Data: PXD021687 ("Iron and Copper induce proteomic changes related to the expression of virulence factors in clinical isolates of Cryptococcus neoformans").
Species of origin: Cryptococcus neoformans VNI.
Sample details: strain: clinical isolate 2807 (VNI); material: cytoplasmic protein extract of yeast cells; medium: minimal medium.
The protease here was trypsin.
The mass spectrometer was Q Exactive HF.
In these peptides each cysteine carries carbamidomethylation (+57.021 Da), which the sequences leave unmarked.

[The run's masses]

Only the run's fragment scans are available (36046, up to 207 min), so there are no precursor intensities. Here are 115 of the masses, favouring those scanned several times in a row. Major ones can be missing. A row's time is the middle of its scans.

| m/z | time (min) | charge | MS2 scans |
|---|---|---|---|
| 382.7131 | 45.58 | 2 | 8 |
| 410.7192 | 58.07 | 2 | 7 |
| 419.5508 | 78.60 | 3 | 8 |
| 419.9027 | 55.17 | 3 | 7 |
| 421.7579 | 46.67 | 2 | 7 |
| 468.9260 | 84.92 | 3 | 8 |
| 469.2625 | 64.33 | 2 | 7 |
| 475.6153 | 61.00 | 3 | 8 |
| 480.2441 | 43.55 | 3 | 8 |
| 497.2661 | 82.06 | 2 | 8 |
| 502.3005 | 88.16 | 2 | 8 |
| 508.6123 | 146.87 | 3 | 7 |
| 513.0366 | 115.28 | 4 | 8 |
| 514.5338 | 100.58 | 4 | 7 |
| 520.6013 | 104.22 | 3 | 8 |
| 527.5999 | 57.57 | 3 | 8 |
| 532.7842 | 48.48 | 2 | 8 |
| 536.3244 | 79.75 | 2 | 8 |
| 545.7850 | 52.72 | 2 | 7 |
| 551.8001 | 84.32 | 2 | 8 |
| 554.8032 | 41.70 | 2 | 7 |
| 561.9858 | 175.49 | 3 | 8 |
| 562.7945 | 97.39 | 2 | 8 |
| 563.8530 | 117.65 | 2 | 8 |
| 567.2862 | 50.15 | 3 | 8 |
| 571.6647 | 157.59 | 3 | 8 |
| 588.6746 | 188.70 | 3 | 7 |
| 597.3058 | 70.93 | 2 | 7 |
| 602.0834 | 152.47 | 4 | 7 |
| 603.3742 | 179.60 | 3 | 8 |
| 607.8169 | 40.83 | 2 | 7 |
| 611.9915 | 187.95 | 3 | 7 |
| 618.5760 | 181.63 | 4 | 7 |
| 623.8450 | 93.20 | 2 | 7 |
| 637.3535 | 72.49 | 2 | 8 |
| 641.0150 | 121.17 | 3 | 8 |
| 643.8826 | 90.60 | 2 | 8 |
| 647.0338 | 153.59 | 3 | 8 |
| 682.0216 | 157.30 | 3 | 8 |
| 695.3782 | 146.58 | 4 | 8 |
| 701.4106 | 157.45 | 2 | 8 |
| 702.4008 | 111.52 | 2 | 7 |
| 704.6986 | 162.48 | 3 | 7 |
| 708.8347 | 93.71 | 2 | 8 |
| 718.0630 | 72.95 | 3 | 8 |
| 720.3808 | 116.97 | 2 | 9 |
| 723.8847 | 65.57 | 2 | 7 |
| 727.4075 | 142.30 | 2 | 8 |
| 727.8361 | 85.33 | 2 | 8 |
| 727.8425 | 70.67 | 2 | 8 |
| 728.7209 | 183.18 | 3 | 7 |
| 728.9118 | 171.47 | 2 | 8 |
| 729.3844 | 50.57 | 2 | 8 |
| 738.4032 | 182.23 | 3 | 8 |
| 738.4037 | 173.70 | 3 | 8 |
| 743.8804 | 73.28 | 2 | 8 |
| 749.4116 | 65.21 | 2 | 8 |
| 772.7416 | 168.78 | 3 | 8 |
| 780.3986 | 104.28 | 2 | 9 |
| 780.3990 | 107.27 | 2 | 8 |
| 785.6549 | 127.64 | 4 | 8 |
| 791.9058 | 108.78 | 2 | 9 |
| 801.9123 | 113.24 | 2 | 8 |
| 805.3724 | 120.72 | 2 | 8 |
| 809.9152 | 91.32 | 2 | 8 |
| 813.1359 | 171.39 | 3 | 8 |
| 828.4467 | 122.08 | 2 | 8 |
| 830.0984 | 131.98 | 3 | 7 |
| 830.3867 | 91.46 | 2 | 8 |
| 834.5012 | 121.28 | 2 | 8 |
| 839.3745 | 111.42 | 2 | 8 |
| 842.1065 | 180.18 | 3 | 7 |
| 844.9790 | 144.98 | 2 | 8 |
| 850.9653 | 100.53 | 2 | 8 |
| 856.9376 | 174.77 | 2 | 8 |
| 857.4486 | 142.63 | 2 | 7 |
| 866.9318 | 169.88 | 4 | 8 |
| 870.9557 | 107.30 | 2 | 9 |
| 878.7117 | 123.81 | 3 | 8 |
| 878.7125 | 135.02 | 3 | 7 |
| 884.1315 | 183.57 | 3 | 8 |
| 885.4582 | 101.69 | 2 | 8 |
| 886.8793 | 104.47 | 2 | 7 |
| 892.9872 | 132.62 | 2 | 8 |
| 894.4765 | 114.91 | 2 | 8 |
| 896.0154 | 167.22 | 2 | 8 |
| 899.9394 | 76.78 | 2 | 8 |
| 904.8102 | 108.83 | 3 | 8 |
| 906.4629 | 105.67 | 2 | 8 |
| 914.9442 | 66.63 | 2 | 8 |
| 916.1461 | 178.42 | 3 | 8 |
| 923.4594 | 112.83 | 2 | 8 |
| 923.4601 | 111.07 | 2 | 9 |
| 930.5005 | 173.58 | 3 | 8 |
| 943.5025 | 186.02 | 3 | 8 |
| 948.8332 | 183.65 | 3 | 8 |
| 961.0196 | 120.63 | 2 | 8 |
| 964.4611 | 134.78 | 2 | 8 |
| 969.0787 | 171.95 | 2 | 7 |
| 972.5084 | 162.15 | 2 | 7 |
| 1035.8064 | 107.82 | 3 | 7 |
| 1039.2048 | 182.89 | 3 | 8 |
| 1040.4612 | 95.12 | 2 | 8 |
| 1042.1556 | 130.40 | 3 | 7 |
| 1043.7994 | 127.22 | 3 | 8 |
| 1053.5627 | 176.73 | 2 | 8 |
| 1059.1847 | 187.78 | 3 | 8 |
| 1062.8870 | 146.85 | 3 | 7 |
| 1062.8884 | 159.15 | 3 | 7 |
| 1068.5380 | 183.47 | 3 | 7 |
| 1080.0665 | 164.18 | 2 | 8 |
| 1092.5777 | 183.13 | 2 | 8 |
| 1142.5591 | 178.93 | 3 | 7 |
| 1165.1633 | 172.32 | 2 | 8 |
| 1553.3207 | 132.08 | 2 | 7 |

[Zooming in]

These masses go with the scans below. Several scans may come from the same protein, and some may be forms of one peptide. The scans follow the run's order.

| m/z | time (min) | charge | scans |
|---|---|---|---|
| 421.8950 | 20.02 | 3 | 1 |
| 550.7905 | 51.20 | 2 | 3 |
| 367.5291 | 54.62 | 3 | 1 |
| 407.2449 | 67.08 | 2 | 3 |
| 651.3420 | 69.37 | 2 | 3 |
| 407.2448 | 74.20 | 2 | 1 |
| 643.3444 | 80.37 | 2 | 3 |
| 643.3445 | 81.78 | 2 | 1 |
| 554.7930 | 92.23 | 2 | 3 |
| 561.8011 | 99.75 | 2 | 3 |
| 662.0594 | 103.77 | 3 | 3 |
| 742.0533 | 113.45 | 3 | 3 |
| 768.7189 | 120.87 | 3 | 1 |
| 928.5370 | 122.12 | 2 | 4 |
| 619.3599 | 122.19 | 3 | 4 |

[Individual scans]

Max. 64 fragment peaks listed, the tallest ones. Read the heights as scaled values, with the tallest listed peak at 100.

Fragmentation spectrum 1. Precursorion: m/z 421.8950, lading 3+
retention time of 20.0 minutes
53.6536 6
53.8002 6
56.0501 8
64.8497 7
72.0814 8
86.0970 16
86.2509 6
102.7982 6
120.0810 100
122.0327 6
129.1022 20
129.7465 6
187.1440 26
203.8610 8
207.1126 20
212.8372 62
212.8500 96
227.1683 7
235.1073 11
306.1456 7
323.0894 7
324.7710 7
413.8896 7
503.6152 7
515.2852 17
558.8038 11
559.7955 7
Fragment assignments: 120.0810 (immonium F); 129.1022 (y1-H2O); 207.1126 (a2); 235.1073 (b2); 515.2852 (y10++); 558.8038 (y11++)
Ranked matches: {"FSGARPTPTTTK": "60%"}

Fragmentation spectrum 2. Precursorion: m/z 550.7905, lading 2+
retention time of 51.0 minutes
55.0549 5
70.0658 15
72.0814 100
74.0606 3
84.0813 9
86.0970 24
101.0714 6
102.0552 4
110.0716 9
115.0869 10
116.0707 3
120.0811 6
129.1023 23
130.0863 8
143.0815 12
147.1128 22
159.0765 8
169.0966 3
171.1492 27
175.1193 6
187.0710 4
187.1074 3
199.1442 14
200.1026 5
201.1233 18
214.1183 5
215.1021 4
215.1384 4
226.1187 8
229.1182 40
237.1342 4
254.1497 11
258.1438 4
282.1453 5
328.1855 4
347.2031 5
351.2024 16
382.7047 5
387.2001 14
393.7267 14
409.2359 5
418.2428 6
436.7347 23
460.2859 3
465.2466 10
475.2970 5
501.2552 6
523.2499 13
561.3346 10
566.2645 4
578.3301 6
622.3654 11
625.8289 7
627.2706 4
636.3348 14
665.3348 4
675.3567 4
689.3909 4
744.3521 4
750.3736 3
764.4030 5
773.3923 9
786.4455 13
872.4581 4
Fragment assignments: 72.0814 (immonium V); 84.0813 (immonium K-NH3); 86.0970 (immonium L/I); 102.0552 (immonium E); 110.0716 (immonium H); 120.0811 (immonium F); 129.1023 (y1-H2O); 130.0863 (y1-NH3); 147.1128 (y1); 201.1233 (a2); 229.1182 (b2); 237.1342 (internal VH); 328.1855 (b3); 351.2024 (y3); 387.2001 (y7++); 436.7347 (y8++); 465.2466 (b4); 501.2552 (y9++); 523.2499 (y5); 578.3301 (b5); 636.3348 (y6); 750.3736 (b7); 773.3923 (y7); 872.4581 (y8)
Ranked matches: {"VEVHIGDGFK": "99%"}

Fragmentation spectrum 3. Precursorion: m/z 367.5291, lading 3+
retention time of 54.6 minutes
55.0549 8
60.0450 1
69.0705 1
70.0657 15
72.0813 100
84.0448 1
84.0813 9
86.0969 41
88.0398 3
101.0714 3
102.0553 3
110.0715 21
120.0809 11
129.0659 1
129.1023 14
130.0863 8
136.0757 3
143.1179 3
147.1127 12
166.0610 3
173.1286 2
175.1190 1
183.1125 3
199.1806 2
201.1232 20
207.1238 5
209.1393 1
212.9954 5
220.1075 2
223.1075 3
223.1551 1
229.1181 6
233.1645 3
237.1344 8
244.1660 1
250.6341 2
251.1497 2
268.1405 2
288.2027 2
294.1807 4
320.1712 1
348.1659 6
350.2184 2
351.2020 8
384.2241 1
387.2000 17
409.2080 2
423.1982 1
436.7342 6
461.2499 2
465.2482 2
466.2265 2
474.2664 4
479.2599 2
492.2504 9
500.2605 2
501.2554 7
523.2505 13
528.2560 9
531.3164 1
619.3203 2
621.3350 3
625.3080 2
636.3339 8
The same neutral mass as scan 2, in a different charge state, but 4 min later. Recurring here: that scan's b4, y1, y3, y5, y6, y7++, y8++ and y9++.
Fragment assignments: 72.0813 (immonium V); 84.0448 (immonium E-H2O); 84.0813 (immonium K-NH3); 86.0969 (immonium L/I); 88.0398 (immonium D); 102.0553 (immonium E); 110.0715 (immonium H); 120.0809 (immonium F); 129.1023 (y1-H2O); 130.0863 (y1-NH3); 147.1127 (y1); 201.1232 (a2); 209.1393 (internal VH-CO); 223.1551 (internal HI-CO); 229.1181 (b2); 237.1344 (internal VH); 251.1497 (internal HI); 294.1807 (y2); 350.2184 (internal VHI); 351.2020 (y3); 387.2000 (y7++); 423.1982 (internal HIGD); 436.7342 (y8++); 465.2482 (b4); 466.2265 (y4); 479.2599 (internal EVHI); 492.2504 (y9-H2O++); 501.2554 (y9++); 523.2505 (y5); 636.3339 (y6)
Ranked matches: {"VEVHIGDGFK": "99%"}

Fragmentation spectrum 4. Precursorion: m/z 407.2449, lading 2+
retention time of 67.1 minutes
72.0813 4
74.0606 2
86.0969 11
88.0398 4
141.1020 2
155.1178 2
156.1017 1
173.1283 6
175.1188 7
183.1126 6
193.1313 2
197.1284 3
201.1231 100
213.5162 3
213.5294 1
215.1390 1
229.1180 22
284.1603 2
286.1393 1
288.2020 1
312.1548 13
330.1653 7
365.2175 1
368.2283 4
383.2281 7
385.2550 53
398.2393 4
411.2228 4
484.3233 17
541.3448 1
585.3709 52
Fragment assignments: 72.0813 (immonium V); 74.0606 (immonium T); 86.0969 (immonium L/I); 88.0398 (a1); 175.1188 (y1); 197.1284 (internal VP); 201.1231 (a2); 215.1390 (internal LT); 229.1180 (b2); 288.2020 (y2); 312.1548 (b3-H2O); 330.1653 (b3); 368.2283 (y3-NH3); 385.2550 (y3); 398.2393 (prec-H2O++); 411.2228 (b4-H2O); 484.3233 (y4); 585.3709 (y5)
Ranked matches: {"DLTVPLR": "90%"}

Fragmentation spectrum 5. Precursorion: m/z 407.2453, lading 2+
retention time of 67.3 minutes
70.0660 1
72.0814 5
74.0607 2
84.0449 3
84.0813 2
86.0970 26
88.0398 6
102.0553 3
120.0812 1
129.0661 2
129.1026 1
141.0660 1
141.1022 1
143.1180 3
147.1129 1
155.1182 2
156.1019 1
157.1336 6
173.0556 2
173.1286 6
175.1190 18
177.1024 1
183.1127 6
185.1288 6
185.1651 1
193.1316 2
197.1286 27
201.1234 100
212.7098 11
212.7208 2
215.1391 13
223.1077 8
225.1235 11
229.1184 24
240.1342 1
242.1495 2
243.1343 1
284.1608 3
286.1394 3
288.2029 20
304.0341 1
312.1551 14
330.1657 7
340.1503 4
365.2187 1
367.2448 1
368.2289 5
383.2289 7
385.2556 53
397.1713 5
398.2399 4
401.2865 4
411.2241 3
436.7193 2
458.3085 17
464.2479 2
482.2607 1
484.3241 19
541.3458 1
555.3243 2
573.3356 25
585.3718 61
The same precursor as scan 4 and at about the same time. Recurring here: that scan's b2, b3, y1, y2, y3, y4 and y5.
Fragment assignments: 70.0660 (immonium P); 72.0814 (immonium V); 74.0607 (immonium T); 86.0970 (immonium L/I); 88.0398 (a1); 175.1190 (y1); 197.1286 (internal VP); 201.1234 (a2); 215.1391 (internal LT); 229.1184 (b2); 288.2029 (y2); 312.1551 (b3-H2O); 330.1657 (b3); 367.2448 (y3-H2O); 368.2289 (y3-NH3); 385.2556 (y3); 398.2399 (prec-H2O++); 411.2241 (b4-H2O); 484.3241 (y4); 585.3718 (y5)
Ranked matches: {"DLTVPLR": "85%"}

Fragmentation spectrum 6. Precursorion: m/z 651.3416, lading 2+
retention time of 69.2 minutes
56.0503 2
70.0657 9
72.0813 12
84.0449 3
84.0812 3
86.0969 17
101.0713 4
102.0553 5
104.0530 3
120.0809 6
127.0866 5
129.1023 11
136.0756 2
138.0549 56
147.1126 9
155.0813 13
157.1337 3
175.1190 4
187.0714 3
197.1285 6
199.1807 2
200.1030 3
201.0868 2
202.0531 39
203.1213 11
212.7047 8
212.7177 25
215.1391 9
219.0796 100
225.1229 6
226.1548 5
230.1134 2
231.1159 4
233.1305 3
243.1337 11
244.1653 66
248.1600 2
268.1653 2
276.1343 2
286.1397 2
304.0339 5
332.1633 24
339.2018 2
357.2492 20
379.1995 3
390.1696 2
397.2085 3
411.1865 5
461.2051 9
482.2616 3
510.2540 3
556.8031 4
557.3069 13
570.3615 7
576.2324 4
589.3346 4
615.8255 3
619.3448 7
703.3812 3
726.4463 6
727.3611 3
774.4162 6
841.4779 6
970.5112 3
Fragment assignments: 70.0657 (immonium P); 72.0813 (immonium V); 84.0449 (immonium E-H2O); 84.0812 (immonium K-NH3); 86.0969 (immonium L/I); 102.0553 (immonium E); 104.0530 (immonium M); 129.1023 (y1-H2O); 147.1126 (y1); 155.0813 (b2-CH4SO); 215.1391 (internal LE-CO); 219.0796 (b2); 225.1229 (internal LE-H2O); 226.1548 (y2-H2O); 243.1337 (internal LE); 244.1653 (y2); 268.1653 (b3-CH4SO); 332.1633 (b3); 357.2492 (y3); 390.1696 (internal M(+15.99)LE); 397.2085 (b4-CH4SO); 461.2051 (b4); 570.3615 (y5); 576.2324 (b5); 615.8255 (y11++); 619.3448 (prec-CH4SO++); 726.4463 (y7); 841.4779 (y8); 970.5112 (y9)
Ranked matches: {"AM(+15.99)LEDGVNVLPK": "99%"}

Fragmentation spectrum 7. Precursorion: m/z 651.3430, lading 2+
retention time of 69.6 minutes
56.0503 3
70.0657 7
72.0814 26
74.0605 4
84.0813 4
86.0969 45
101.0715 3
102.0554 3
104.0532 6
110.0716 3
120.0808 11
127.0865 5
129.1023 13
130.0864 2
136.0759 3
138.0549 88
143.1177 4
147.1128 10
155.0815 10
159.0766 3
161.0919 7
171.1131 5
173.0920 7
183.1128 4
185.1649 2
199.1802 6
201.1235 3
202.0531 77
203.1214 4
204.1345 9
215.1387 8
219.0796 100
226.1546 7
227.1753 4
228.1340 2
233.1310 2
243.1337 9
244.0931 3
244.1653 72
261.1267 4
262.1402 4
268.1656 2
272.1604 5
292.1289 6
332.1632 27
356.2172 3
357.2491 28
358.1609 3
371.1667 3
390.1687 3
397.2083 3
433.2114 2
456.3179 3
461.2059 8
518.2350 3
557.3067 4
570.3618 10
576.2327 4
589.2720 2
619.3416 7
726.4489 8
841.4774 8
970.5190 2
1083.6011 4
Same precursor as scan 6 and at about the same time. Shared peaks include that scan's b5, y1, y2, y3, y5, y7, y8 and y9.
Fragment assignments: 70.0657 (immonium P); 72.0814 (immonium V); 84.0813 (immonium K-NH3); 86.0969 (immonium L/I); 102.0554 (immonium E); 104.0532 (immonium M); 129.1023 (y1-H2O); 130.0864 (y1-NH3); 147.1128 (y1); 155.0815 (b2-CH4SO); 215.1387 (internal LE-CO); 219.0796 (b2); 226.1546 (y2-H2O); 233.1310 (internal M(+15.99)L-CO); 243.1337 (internal LE); 244.1653 (y2); 261.1267 (internal M(+15.99)L); 268.1656 (b3-CH4SO); 332.1632 (b3); 357.2491 (y3); 358.1609 (internal LED); 390.1687 (internal M(+15.99)LE); 397.2083 (b4-CH4SO); 433.2114 (a4); 456.3179 (y4); 461.2059 (b4); 570.3618 (y5); 576.2327 (b5); 619.3416 (prec-CH4SO++); 726.4489 (y7); 841.4774 (y8); 970.5190 (y9); 1083.6011 (y10)
Ranked matches: {"AM(+15.99)LEDGVNVLPK": "99%"}

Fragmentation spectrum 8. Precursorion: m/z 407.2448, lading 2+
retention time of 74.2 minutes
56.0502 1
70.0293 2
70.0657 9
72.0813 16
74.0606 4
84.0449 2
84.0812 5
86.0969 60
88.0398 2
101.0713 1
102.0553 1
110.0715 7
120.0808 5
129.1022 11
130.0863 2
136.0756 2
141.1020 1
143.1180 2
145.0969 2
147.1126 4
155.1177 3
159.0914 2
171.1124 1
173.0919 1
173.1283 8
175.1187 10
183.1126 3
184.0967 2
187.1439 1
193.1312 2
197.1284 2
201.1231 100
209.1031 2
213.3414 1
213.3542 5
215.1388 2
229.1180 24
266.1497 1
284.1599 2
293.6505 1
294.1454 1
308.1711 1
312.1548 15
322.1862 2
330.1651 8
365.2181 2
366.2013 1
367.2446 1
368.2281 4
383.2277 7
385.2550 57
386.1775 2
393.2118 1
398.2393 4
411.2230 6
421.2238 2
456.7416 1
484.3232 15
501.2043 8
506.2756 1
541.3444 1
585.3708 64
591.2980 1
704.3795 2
The same precursor as scan 4, but 7 min later. Recurring here: that scan's b2, b3, y1, y3, y4 and y5.
Fragment assignments: 70.0657 (immonium P); 72.0813 (immonium V); 74.0606 (immonium T); 86.0969 (immonium L/I); 88.0398 (a1); 175.1187 (y1); 187.1439 (internal LT-CO); 197.1284 (internal VP); 201.1231 (a2); 215.1388 (internal LT); 229.1180 (b2); 312.1548 (b3-H2O); 330.1651 (b3); 367.2446 (y3-H2O); 368.2281 (y3-NH3); 385.2550 (y3); 398.2393 (prec-H2O++); 411.2230 (b4-H2O); 484.3232 (y4); 585.3708 (y5)
Ranked matches: {"DLTVPLR": "60%"}

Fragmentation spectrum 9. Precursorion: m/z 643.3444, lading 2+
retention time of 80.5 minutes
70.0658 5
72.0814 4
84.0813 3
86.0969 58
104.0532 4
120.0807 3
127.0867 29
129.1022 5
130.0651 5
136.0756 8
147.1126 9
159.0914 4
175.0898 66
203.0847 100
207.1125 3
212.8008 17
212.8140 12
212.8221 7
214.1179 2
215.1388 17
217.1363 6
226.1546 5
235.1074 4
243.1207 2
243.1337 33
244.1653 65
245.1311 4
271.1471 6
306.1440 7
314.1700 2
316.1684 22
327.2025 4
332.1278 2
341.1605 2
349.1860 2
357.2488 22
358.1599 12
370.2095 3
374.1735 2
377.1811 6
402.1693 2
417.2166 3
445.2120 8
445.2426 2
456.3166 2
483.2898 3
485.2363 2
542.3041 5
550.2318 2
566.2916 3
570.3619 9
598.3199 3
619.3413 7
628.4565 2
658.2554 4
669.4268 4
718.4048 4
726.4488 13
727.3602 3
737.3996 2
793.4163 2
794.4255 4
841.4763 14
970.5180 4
Relative to scan 6, this peptide measures about 15.99 Da lighter. Shared peaks include scan 6's y1, y2, y3, y5, y7, y8 and y9. Shifted by that mass: that scan's b2 to 203.0847, b3 to 316.1684, b4 to 445.2120.
Fragment assignments: 70.0658 (immonium P); 72.0814 (immonium V); 84.0813 (immonium K-NH3); 86.0969 (immonium L/I); 104.0532 (immonium M); 129.1022 (y1-H2O); 147.1126 (y1); 175.0898 (a2); 203.0847 (b2); 214.1179 (internal VN); 215.1388 (internal LE-CO); 217.1363 (internal ML-CO); 226.1546 (y2-H2O); 243.1337 (internal LE); 244.1653 (y2); 245.1311 (internal ML); 316.1684 (b3); 327.2025 (internal NVL); 357.2488 (y3); 358.1599 (internal LED); 370.2095 (internal GVNV); 374.1735 (internal MLE); 417.2166 (a4); 445.2120 (b4); 456.3166 (y4); 542.3041 (y10++); 570.3619 (y5); 669.4268 (y6); 726.4488 (y7); 841.4763 (y8); 970.5180 (y9)
Ranked matches: {"AMLEDGVNVLPK": "99%"}

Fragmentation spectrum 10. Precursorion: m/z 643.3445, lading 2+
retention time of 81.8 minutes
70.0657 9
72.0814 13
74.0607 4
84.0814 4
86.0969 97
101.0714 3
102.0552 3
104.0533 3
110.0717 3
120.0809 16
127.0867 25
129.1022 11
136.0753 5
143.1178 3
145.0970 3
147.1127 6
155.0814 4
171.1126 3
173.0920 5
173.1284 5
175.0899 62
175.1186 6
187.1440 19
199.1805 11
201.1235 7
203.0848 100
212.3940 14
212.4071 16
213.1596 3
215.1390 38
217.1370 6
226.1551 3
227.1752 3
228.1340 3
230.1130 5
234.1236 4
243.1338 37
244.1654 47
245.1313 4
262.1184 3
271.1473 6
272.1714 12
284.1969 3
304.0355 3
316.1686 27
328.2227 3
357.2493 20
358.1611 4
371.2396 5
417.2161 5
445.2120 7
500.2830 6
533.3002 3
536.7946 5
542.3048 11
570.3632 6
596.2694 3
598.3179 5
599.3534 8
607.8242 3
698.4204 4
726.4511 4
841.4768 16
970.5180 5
Same precursor as scan 9. Shared peaks include scan 9's y1, y2, y3, y5, y7, y8, y9 and y10++.
Fragment assignments: 70.0657 (immonium P); 72.0814 (immonium V); 84.0814 (immonium K-NH3); 86.0969 (immonium L/I); 102.0552 (immonium E); 104.0533 (immonium M); 129.1022 (y1-H2O); 147.1127 (y1); 175.0899 (a2); 203.0848 (b2); 213.1596 (internal VL); 217.1370 (internal ML-CO); 226.1551 (y2-H2O); 243.1338 (internal LE); 244.1654 (y2); 245.1313 (internal ML); 316.1686 (b3); 357.2493 (y3); 358.1611 (internal LED); 417.2161 (a4); 445.2120 (b4); 533.3002 (y10-H2O++); 542.3048 (y10++); 570.3632 (y5); 607.8242 (y11++); 726.4511 (y7); 841.4768 (y8); 970.5180 (y9)
Ranked matches: {"AMLEDGVNVLPK": "99%"}
Probably co-isolated: TILNM(+15.99)VVEVPR (2+, m/z 643.86): 175.1186 (y1); 215.1390 (b2); 272.1714 (y2); 328.2227 (b3); 371.2396 (y3); 500.2830 (y4); 599.3534 (y5); 698.4204 (y6)

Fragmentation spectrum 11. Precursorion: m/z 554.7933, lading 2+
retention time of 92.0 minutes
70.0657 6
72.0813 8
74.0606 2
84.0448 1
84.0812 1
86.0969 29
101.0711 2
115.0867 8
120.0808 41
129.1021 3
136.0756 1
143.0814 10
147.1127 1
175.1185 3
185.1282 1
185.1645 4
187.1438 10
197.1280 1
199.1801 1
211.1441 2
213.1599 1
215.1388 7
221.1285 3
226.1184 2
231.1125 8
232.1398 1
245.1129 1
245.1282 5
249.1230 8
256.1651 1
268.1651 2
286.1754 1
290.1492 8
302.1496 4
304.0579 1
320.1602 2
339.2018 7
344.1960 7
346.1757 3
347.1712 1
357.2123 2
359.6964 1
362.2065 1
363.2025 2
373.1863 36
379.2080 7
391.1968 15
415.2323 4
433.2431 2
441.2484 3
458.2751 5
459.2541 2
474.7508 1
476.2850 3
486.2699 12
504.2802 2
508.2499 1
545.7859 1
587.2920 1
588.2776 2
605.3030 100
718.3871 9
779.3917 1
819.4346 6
Fragment assignments: 70.0657 (immonium P); 74.0606 (immonium T); 84.0448 (immonium E-H2O); 86.0969 (immonium L/I); 115.0867 (a2); 120.0808 (immonium F); 143.0814 (b2); 175.1185 (y1); 187.1438 (internal TI-CO); 197.1280 (internal TI-H2O); 211.1441 (internal IP); 215.1388 (internal TI); 221.1285 (internal FT-CO); 231.1125 (internal FT-H2O); 232.1398 (y2); 249.1230 (internal FT); 290.1492 (b3); 302.1496 (internal AFT-H2O); 320.1602 (internal AFT); 344.1960 (internal FTI-H2O); 359.6964 (y6++); 362.2065 (internal FTI); 363.2025 (a4); 373.1863 (b4-H2O); 379.2080 (y3); 391.1968 (b4); 433.2431 (internal AFTI); 474.7508 (y8-H2O++); 476.2850 (a5); 486.2699 (b5-H2O); 504.2802 (b5); 508.2499 (y4); 545.7859 (prec-H2O++); 587.2920 (y5-H2O); 588.2776 (y5-NH3); 605.3030 (y5); 718.3871 (y6); 819.4346 (y7)
Ranked matches: {"AAFTIPEFGR": "99%"}

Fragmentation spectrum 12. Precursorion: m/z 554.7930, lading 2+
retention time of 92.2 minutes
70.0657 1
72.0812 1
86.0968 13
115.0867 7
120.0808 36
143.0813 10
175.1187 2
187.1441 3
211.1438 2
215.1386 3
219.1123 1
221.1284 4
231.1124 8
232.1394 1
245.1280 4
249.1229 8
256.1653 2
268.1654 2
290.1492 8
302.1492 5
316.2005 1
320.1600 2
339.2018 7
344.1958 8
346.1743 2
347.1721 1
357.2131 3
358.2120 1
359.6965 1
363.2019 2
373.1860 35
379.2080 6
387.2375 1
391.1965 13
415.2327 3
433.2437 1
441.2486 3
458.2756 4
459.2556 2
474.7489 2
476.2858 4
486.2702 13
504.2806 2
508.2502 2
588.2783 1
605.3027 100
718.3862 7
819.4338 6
The same precursor as scan 11 and at about the same time. Shared peaks include scan 11's y1, y2, y3, y4, y5, y6, y6++ and y7.
Fragment assignments: 70.0657 (immonium P); 86.0968 (immonium L/I); 115.0867 (a2); 120.0808 (immonium F); 143.0813 (b2); 175.1187 (y1); 187.1441 (internal TI-CO); 211.1438 (internal IP); 215.1386 (internal TI); 219.1123 (internal AF); 221.1284 (internal FT-CO); 231.1124 (internal FT-H2O); 232.1394 (y2); 249.1229 (internal FT); 290.1492 (b3); 302.1492 (internal AFT-H2O); 320.1600 (internal AFT); 359.6965 (y6++); 363.2019 (a4); 373.1860 (b4-H2O); 379.2080 (y3); 391.1965 (b4); 433.2437 (internal AFTI); 459.2556 (internal FTIP); 474.7489 (y8-H2O++); 476.2858 (a5); 486.2702 (b5-H2O); 504.2806 (b5); 508.2502 (y4); 588.2783 (y5-NH3); 605.3027 (y5); 718.3862 (y6); 819.4338 (y7)
Ranked matches: {"AAFTIPEFGR": "99%"}

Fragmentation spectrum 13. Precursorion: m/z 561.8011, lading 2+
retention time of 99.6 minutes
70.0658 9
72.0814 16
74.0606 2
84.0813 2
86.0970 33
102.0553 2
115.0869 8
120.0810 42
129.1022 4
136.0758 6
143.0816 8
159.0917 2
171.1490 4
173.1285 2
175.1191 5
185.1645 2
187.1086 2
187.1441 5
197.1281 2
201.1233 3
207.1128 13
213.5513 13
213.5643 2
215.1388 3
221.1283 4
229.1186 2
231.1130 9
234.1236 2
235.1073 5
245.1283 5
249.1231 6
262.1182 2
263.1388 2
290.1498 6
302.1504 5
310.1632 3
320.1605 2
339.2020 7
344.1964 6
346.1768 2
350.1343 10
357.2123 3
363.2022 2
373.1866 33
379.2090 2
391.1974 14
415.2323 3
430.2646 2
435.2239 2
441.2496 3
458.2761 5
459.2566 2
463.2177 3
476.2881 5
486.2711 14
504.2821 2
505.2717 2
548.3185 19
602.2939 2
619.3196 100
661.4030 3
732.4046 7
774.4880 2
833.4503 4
Against scan 11, this peptide measures about 14.02 Da heavier. Recurring here: that scan's b2, b3, b4, b5, y1 and y3. Shifted by that mass: that scan's y5 to 619.3196, y6 to 732.4046, y7 to 833.4503.
Fragment assignments: 70.0658 (immonium P); 74.0606 (immonium T); 86.0970 (immonium L/I); 115.0869 (a2); 120.0810 (immonium F); 143.0816 (b2); 175.1191 (y1); 187.1441 (internal TI-CO); 197.1281 (internal TI-H2O); 215.1388 (internal TI); 221.1283 (internal FT-CO); 231.1130 (internal FT-H2O); 249.1231 (internal FT); 290.1498 (b3); 302.1504 (internal AFT-H2O); 310.1632 (y5++); 320.1605 (internal AFT); 363.2022 (a4); 373.1866 (b4-H2O); 379.2090 (y3); 391.1974 (b4); 459.2566 (internal FTIP); 476.2881 (a5); 486.2711 (b5-H2O); 504.2821 (b5); 602.2939 (y5-NH3); 619.3196 (y5); 732.4046 (y6); 833.4503 (y7)
Ranked matches: {"AAFTIPE(+14.02)FGR": "90%"}

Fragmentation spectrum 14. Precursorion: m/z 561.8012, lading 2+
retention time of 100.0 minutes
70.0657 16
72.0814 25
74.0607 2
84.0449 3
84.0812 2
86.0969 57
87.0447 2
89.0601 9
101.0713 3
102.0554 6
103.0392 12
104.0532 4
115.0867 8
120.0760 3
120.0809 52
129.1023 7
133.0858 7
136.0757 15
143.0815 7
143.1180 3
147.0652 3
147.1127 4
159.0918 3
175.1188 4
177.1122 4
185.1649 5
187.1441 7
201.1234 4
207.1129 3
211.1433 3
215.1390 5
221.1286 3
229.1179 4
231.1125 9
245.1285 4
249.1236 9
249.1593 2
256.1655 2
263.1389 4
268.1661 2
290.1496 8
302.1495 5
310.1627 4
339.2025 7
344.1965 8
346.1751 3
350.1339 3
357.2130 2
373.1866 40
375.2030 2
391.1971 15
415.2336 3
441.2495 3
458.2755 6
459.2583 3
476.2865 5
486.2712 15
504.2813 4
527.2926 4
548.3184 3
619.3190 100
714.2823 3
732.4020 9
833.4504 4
Same precursor as scan 13 and at about the same time. The peaks in common include that scan's b3, b4, b5, y1, y5, y5++, y6 and y7.
Fragment assignments: 70.0657 (immonium P); 74.0607 (immonium T); 86.0969 (immonium L/I); 115.0867 (a2); 120.0809 (immonium F); 143.0815 (b2); 175.1188 (y1); 187.1441 (internal TI-CO); 211.1433 (internal IP); 215.1390 (internal TI); 221.1286 (internal FT-CO); 231.1125 (internal FT-H2O); 249.1236 (internal FT); 290.1496 (b3); 310.1627 (y5++); 373.1866 (b4-H2O); 391.1971 (b4); 459.2583 (internal FTIP); 476.2865 (a5); 486.2712 (b5-H2O); 504.2813 (b5); 619.3190 (y5); 732.4020 (y6); 833.4504 (y7)
Ranked matches: {"AAFTIPE(+14.02)FGR": "85%"}

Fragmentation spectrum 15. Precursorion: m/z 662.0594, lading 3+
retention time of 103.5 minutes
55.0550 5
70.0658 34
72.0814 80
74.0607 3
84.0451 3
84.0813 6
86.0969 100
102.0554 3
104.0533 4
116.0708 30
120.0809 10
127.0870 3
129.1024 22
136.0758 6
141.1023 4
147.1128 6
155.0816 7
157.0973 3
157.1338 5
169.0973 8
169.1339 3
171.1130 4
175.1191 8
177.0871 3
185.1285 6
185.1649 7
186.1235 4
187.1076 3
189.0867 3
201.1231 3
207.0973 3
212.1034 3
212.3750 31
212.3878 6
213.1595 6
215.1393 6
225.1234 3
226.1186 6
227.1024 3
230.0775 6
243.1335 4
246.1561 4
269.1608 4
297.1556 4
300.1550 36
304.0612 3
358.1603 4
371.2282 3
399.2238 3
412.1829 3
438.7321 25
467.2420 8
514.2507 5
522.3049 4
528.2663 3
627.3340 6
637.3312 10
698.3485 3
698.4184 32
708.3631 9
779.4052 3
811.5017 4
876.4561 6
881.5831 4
Fragment assignments: 70.0658 (immonium P); 72.0814 (immonium V); 84.0813 (immonium K-NH3); 86.0969 (immonium L/I); 127.0870 (internal GP-CO); 136.0758 (immonium Y); 141.1023 (internal PA-CO); 155.0816 (internal GP); 157.1338 (internal IA-CO); 169.0973 (internal PA); 171.1130 (internal LG); 175.1191 (y1); 185.1285 (internal IA); 185.1649 (internal VL-CO); 213.1595 (internal VL); 226.1186 (internal AGP); 246.1561 (y2); 297.1556 (internal AGPA); 371.2282 (internal LLGS); 438.7321 (y8++); 467.2420 (y9++); 522.3049 (y4); 637.3312 (y5); 708.3631 (y6); 779.4052 (y7); 876.4561 (y8); 881.5831 (b9)
Ranked matches: {"KVLLLGSGLVAGPAADYIAR": "90%"}

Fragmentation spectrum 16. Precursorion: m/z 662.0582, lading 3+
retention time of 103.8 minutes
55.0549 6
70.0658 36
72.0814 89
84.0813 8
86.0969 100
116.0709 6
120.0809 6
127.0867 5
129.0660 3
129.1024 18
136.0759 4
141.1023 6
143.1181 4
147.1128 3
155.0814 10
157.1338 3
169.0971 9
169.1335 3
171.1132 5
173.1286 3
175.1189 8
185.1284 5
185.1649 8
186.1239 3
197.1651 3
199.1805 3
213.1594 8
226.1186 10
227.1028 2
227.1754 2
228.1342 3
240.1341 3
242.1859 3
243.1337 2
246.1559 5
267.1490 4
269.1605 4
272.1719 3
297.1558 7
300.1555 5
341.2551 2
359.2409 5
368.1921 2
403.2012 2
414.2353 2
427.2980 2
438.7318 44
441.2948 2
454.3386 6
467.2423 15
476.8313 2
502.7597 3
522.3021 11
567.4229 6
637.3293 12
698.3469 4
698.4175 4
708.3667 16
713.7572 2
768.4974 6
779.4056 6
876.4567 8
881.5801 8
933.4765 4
Same precursor as scan 15 and at about the same time. Recurring here: scan 15's y2, y4, y5, y6, y7, y8, y8++ and y9++.
Fragment assignments: 70.0658 (immonium P); 72.0814 (immonium V); 84.0813 (immonium K-NH3); 86.0969 (immonium L/I); 127.0867 (internal GP-CO); 129.0660 (internal AG); 136.0759 (immonium Y); 141.1023 (internal PA-CO); 143.1181 (internal LG-CO); 155.0814 (internal GP); 157.1338 (internal IA-CO); 169.0971 (internal PA); 171.1132 (internal LG); 175.1189 (y1); 185.1284 (internal IA); 185.1649 (internal VL-CO); 199.1805 (internal LL-CO); 213.1594 (internal VL); 226.1186 (internal AGP); 227.1754 (internal LL); 228.1342 (internal VAG); 240.1341 (internal PAA); 246.1559 (y2); 297.1558 (internal AGPA); 341.2551 (b3); 359.2409 (y3); 438.7318 (y8++); 441.2948 (b9++); 454.3386 (b4); 467.2423 (y9++); 502.7597 (y10++); 522.3021 (y4); 567.4229 (b5); 637.3293 (y5); 708.3667 (y6); 768.4974 (b8); 779.4056 (y7); 876.4567 (y8); 881.5801 (b9); 933.4765 (y9)
Ranked matches: {"KVLLLGSGLVAGPAADYIAR": "99%"}

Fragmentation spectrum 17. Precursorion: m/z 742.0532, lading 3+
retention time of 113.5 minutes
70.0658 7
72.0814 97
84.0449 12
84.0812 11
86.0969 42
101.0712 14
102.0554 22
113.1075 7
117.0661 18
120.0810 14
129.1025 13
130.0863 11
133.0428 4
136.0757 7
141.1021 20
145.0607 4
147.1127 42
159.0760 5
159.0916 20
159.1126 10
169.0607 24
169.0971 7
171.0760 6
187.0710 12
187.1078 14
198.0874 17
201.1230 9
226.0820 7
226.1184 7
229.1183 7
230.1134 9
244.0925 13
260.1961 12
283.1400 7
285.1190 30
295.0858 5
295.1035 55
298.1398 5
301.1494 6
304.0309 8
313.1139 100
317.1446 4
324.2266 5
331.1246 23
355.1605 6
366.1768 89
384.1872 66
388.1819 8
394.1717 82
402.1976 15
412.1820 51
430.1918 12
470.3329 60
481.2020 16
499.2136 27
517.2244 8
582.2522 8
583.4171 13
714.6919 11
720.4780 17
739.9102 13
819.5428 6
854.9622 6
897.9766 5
Fragment assignments: 70.0658 (immonium P); 72.0814 (immonium V); 84.0449 (immonium E-H2O); 84.0812 (immonium K-NH3); 86.0969 (immonium L/I); 101.0712 (immonium Q); 102.0554 (a1); 117.0661 (internal GS-CO); 129.1025 (y1-H2O); 130.0863 (y1-NH3); 133.0428 (immonium C(cam)); 145.0607 (internal GS); 147.1127 (y1); 159.0760 (a2); 159.0916 (immonium W); 159.1126 (internal SV-CO); 169.0607 (b2-H2O); 169.0971 (internal SV-H2O); 187.0710 (b2); 187.1078 (internal SV); 226.0820 (b3-H2O); 230.1134 (internal TQ); 244.0925 (b3); 260.1961 (y2); 283.1400 (internal TQA-H2O); 301.1494 (internal TQA); 313.1139 (b4-H2O); 317.1446 (internal STQ); 324.2266 (internal LPL); 331.1246 (b4); 388.1819 (internal STQA); 402.1976 (a5); 412.1820 (b5-H2O); 430.1918 (b5); 470.3329 (y4); 499.2136 (b6-H2O); 517.2244 (b6); 583.4171 (y5); 720.4780 (y6); 739.9102 (y12++); 819.5428 (y7); 897.9766 (y15++)
Ranked matches: {"EGGSVSTQAECLWVHLPLIK": "99%"}

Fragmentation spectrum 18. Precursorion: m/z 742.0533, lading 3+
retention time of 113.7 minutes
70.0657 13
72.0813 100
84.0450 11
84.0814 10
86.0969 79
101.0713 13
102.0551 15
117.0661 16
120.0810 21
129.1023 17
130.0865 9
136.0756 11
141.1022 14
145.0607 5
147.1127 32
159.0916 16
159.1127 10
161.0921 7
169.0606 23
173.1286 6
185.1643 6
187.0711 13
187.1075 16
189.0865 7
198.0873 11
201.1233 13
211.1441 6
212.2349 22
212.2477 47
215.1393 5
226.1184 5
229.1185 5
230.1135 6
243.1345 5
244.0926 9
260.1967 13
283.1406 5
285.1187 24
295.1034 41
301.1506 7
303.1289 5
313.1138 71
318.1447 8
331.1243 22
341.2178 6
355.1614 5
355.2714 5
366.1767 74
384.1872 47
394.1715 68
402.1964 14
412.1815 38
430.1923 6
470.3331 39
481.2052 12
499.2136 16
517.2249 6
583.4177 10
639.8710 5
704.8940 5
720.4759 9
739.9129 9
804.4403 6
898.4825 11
Same precursor as scan 17 and at about the same time. Recurring here: that scan's b5, b6, y1, y2, y4, y5, y6 and y12++.
Fragment assignments: 70.0657 (immonium P); 72.0813 (immonium V); 84.0450 (immonium E-H2O); 84.0814 (immonium K-NH3); 86.0969 (immonium L/I); 101.0713 (immonium Q); 102.0551 (a1); 117.0661 (internal GS-CO); 129.1023 (y1-H2O); 130.0865 (y1-NH3); 145.0607 (internal GS); 147.1127 (y1); 159.0916 (immonium W); 159.1127 (internal SV-CO); 161.0921 (internal ST-CO); 169.0606 (b2-H2O); 187.0711 (b2); 187.1075 (internal SV); 189.0865 (internal ST); 211.1441 (internal LP); 230.1135 (internal TQ); 244.0926 (b3); 260.1967 (y2); 283.1406 (internal TQA-H2O); 301.1506 (internal TQA); 303.1289 (a4); 313.1138 (b4-H2O); 331.1243 (b4); 355.2714 (y3-H2O); 402.1964 (a5); 412.1815 (b5-H2O); 430.1923 (b5); 470.3331 (y4); 499.2136 (b6-H2O); 517.2249 (b6); 583.4177 (y5); 639.8710 (y10++); 720.4759 (y6); 739.9129 (y12++)
Ranked matches: {"EGGSVSTQAECLWVHLPLIK": "99%"}

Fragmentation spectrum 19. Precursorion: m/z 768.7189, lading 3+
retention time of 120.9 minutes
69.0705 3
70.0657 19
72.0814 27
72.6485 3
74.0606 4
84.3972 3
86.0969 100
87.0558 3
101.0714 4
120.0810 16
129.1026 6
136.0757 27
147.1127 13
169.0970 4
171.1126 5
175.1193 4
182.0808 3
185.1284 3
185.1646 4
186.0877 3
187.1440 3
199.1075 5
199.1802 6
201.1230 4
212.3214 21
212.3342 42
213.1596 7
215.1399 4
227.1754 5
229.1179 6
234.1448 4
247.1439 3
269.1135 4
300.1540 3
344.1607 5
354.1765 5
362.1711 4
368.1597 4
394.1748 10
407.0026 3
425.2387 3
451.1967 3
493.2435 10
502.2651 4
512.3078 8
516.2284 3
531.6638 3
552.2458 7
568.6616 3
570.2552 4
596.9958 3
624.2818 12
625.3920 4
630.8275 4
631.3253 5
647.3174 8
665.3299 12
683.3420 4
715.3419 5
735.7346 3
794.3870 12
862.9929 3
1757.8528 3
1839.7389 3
Fragment assignments: 70.0657 (immonium P); 72.0814 (immonium V); 74.0606 (y1++); 86.0969 (immonium L/I); 101.0714 (immonium Q); 120.0810 (immonium F); 129.1026 (y1-H2O); 136.0757 (immonium Y); 147.1127 (y1); 169.0970 (internal PA); 171.1126 (internal IG); 186.0877 (internal GQ); 187.1440 (internal TI-CO); 199.1075 (internal PT); 215.1399 (internal TI); 234.1448 (y2); 344.1607 (internal PTY-H2O); 354.1765 (internal PAGQ); 362.1711 (internal PTY); 368.1597 (b3); 394.1748 (y3); 451.1967 (b4-H2O); 493.2435 (y4); 552.2458 (b5-H2O); 570.2552 (b5); 624.2818 (y5); 630.8275 (y12++); 631.3253 (y12++ 13C); 665.3299 (b6-H2O); 683.3420 (b6); 794.3870 (y7)
Ranked matches: {"YGFTTIPTYPAGQIGIMVCSK": "99%"}

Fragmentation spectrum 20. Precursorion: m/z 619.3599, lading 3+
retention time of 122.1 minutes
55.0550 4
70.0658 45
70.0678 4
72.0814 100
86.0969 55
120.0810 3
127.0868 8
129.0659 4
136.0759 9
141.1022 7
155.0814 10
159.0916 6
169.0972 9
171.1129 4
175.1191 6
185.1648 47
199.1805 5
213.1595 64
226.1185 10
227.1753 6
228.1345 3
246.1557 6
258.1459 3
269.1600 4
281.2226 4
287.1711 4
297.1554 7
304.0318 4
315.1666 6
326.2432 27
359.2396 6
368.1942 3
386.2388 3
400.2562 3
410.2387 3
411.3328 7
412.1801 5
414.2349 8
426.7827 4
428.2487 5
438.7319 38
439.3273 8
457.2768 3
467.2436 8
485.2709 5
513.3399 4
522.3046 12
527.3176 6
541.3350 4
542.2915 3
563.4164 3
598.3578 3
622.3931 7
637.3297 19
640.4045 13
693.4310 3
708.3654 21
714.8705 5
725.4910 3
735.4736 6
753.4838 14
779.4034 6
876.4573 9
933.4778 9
Relative to scan 16, the neutral mass is about 128.09 Da lighter. Recurring here: that scan's y4, y5, y6, y7, y8, y8++, y9 and y9++. Moved by the same mass: scan 16's b3 to 213.1595 (b2 here), b4 to 326.2432 (b3 here), b5 to 439.3273 (b4 here), b8 to 640.4045 (b7 here), b9 to 753.4838 (b8 here).
Fragment assignments: 70.0658 (immonium P); 72.0814 (immonium V); 86.0969 (immonium L/I); 127.0868 (internal GP-CO); 129.0659 (internal AG); 136.0759 (immonium Y); 141.1022 (internal PA-CO); 155.0814 (internal GP); 169.0972 (internal PA); 171.1129 (internal LG); 175.1191 (y1); 185.1648 (a2); 199.1805 (internal LL-CO); 213.1595 (b2); 226.1185 (internal AGP); 227.1753 (internal LL); 228.1345 (internal VAG); 246.1557 (y2); 258.1459 (internal LGS); 297.1554 (internal AGPA); 315.1666 (internal LGSG); 326.2432 (b3); 359.2396 (y3); 411.3328 (a4); 438.7319 (y8++); 439.3273 (b4); 467.2436 (y9++); 522.3046 (y4); 622.3931 (b7-H2O); 637.3297 (y5); 640.4045 (b7); 708.3654 (y6); 725.4910 (a8); 735.4736 (b8-H2O); 753.4838 (b8); 779.4034 (y7); 876.4573 (y8); 933.4778 (y9)
Ranked matches: {"VLLLGSGLVAGPAADYIAR": "99%"}

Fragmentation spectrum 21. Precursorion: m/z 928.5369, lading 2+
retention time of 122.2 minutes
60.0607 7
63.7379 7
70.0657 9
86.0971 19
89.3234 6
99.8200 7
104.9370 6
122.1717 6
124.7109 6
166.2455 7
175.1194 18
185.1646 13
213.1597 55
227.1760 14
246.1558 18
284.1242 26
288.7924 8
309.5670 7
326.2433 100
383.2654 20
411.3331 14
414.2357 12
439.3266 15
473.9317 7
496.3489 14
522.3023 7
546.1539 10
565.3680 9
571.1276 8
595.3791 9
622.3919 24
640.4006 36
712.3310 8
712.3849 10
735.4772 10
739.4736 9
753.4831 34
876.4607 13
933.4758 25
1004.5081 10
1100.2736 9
The same neutral mass as scan 20, at another charge and at about the same time. Shared peaks include that scan's b4, b7, b8, y1, y2, y4, y8 and y9.
Fragment assignments: 70.0657 (immonium P); 86.0971 (immonium L/I); 175.1194 (y1); 185.1646 (a2); 213.1597 (b2); 227.1760 (internal LL); 246.1558 (y2); 326.2433 (b3); 411.3331 (a4); 439.3266 (b4); 496.3489 (b5); 522.3023 (y4); 565.3680 (b6-H2O); 622.3919 (b7-H2O); 640.4006 (b7); 735.4772 (b8-H2O); 753.4831 (b8); 876.4607 (y8); 933.4758 (y9); 1004.5081 (y10)
Ranked matches: {"VLLLGSGLVAGPAADYIAR": "99%"}

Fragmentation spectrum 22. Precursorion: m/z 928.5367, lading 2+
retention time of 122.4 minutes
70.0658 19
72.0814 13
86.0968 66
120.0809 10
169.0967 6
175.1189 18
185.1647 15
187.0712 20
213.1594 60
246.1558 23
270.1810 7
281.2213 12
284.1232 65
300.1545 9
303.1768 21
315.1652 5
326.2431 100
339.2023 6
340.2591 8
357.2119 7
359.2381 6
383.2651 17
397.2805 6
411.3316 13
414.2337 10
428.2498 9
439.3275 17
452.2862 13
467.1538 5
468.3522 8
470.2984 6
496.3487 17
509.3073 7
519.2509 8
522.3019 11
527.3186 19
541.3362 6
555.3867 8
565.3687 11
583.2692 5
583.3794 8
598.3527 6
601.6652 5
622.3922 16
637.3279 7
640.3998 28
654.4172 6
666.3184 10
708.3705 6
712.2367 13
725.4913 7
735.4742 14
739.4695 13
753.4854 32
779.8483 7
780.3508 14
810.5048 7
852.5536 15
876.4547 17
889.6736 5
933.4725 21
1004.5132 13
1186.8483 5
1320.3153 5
The same precursor as scan 21 and at about the same time. The peaks in common include that scan's b7, b8, y1, y2, y4, y8, y9 and y10.
Fragment assignments: 70.0658 (immonium P); 72.0814 (immonium V); 86.0968 (immonium L/I); 169.0967 (internal PA); 175.1189 (y1); 185.1647 (a2); 187.0712 (internal AD); 213.1594 (b2); 246.1558 (y2); 270.1810 (internal GLV); 315.1652 (internal LGSG); 326.2431 (b3); 340.2591 (internal LLL); 357.2119 (internal SGLV); 359.2381 (y3); 397.2805 (internal LLLG); 411.3316 (a4); 439.3275 (b4); 468.3522 (a5); 496.3487 (b5); 522.3019 (y4); 555.3867 (a6); 565.3687 (b6-H2O); 583.3794 (b6); 622.3922 (b7-H2O); 637.3279 (y5); 640.3998 (b7); 708.3705 (y6); 725.4913 (a8); 735.4742 (b8-H2O); 753.4854 (b8); 852.5536 (b9); 876.4547 (y8); 933.4725 (y9); 1004.5132 (y10)
Ranked matches: {"VLLLGSGLVAGPAADYIAR": "99%"}

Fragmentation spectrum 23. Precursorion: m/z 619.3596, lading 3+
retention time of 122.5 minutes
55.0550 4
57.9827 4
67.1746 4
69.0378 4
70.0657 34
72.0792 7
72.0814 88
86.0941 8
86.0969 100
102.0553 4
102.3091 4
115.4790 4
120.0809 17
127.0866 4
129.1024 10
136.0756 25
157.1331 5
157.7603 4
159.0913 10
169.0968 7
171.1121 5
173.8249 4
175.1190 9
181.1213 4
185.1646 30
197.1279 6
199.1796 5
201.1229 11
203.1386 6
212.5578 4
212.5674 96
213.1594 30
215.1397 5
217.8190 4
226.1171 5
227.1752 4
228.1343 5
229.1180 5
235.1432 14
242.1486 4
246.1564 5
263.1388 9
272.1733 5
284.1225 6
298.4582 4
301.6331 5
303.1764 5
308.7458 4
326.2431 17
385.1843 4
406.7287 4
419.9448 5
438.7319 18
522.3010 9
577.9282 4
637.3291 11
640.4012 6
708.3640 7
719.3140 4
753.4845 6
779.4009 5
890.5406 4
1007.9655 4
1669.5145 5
Same precursor as scan 20 and at about the same time. Recurring here: scan 20's b8, y1, y2, y4, y5, y6, y7 and y8++.
Fragment assignments: 70.0657 (immonium P); 72.0814 (immonium V); 86.0969 (immonium L/I); 136.0756 (immonium Y); 169.0968 (internal PA); 171.1121 (internal LG); 175.1190 (y1); 185.1646 (a2); 199.1796 (internal LL-CO); 213.1594 (b2); 226.1171 (internal AGP); 227.1752 (internal LL); 228.1343 (internal VAG); 246.1564 (y2); 326.2431 (b3); 438.7319 (y8++); 522.3010 (y4); 637.3291 (y5); 640.4012 (b7); 708.3640 (y6); 753.4845 (b8); 779.4009 (y7)
Ranked matches: {"VLLLGSGLVAGPAADYIAR": "99%"}

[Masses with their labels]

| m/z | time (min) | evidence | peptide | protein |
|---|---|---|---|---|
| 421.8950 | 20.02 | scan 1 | FSGARPTPTTTK (uncertain) | Spermidine synthase (J9VTF4), if the peptide is right |
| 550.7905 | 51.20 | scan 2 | VEVHIGDGFK | Spermidine synthase (J9VTF4) |
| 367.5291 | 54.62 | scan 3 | VEVHIGDGFK | Spermidine synthase (J9VTF4) |
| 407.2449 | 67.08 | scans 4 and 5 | DLTVPLR | Spermidine synthase (J9VTF4) |
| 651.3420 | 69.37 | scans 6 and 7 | AM(+15.99)LEDGVNVLPK | Spermidine synthase (J9VTF4) |
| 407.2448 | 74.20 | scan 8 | DLTVPLR (uncertain) | Spermidine synthase (J9VTF4), if the peptide is right |
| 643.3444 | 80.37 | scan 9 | AMLEDGVNVLPK | Spermidine synthase (J9VTF4) |
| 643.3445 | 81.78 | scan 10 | AMLEDGVNVLPK | Spermidine synthase (J9VTF4) |
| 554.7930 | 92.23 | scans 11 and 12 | AAFTIPEFGR | Spermidine synthase (J9VTF4) |
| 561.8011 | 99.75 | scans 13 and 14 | AAFTIPE(+14.02)FGR | Spermidine synthase (J9VTF4) |
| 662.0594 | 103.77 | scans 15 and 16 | KVLLLGSGLVAGPAADYIAR | Spermidine synthase (J9VTF4) |
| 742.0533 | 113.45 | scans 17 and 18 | EGGSVSTQAECLWVHLPLIK | Spermidine synthase (J9VTF4) |
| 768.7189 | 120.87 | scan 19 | YGFTTIPTYPAGQIGIMVCSK | Spermidine synthase (J9VTF4) |
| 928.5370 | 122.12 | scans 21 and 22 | VLLLGSGLVAGPAADYIAR | Spermidine synthase (J9VTF4) |
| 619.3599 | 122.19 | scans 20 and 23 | VLLLGSGLVAGPAADYIAR | Spermidine synthase (J9VTF4) |

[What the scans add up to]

- Scans 2, 3, 4, 5, 6, 7, 9, 10, 11, 12, 13, 14, 15, 16, 17, 18, 19, 20, 21, 22 and 23: 8 peptides of Spermidine synthase (CNAG_03476, J9VTF4). These scans cover residues 143-152, 193-212, 227-247, 252-258, 273-294 and 308-327 of its 750 residues. Scans 1 and 8 may belong here too.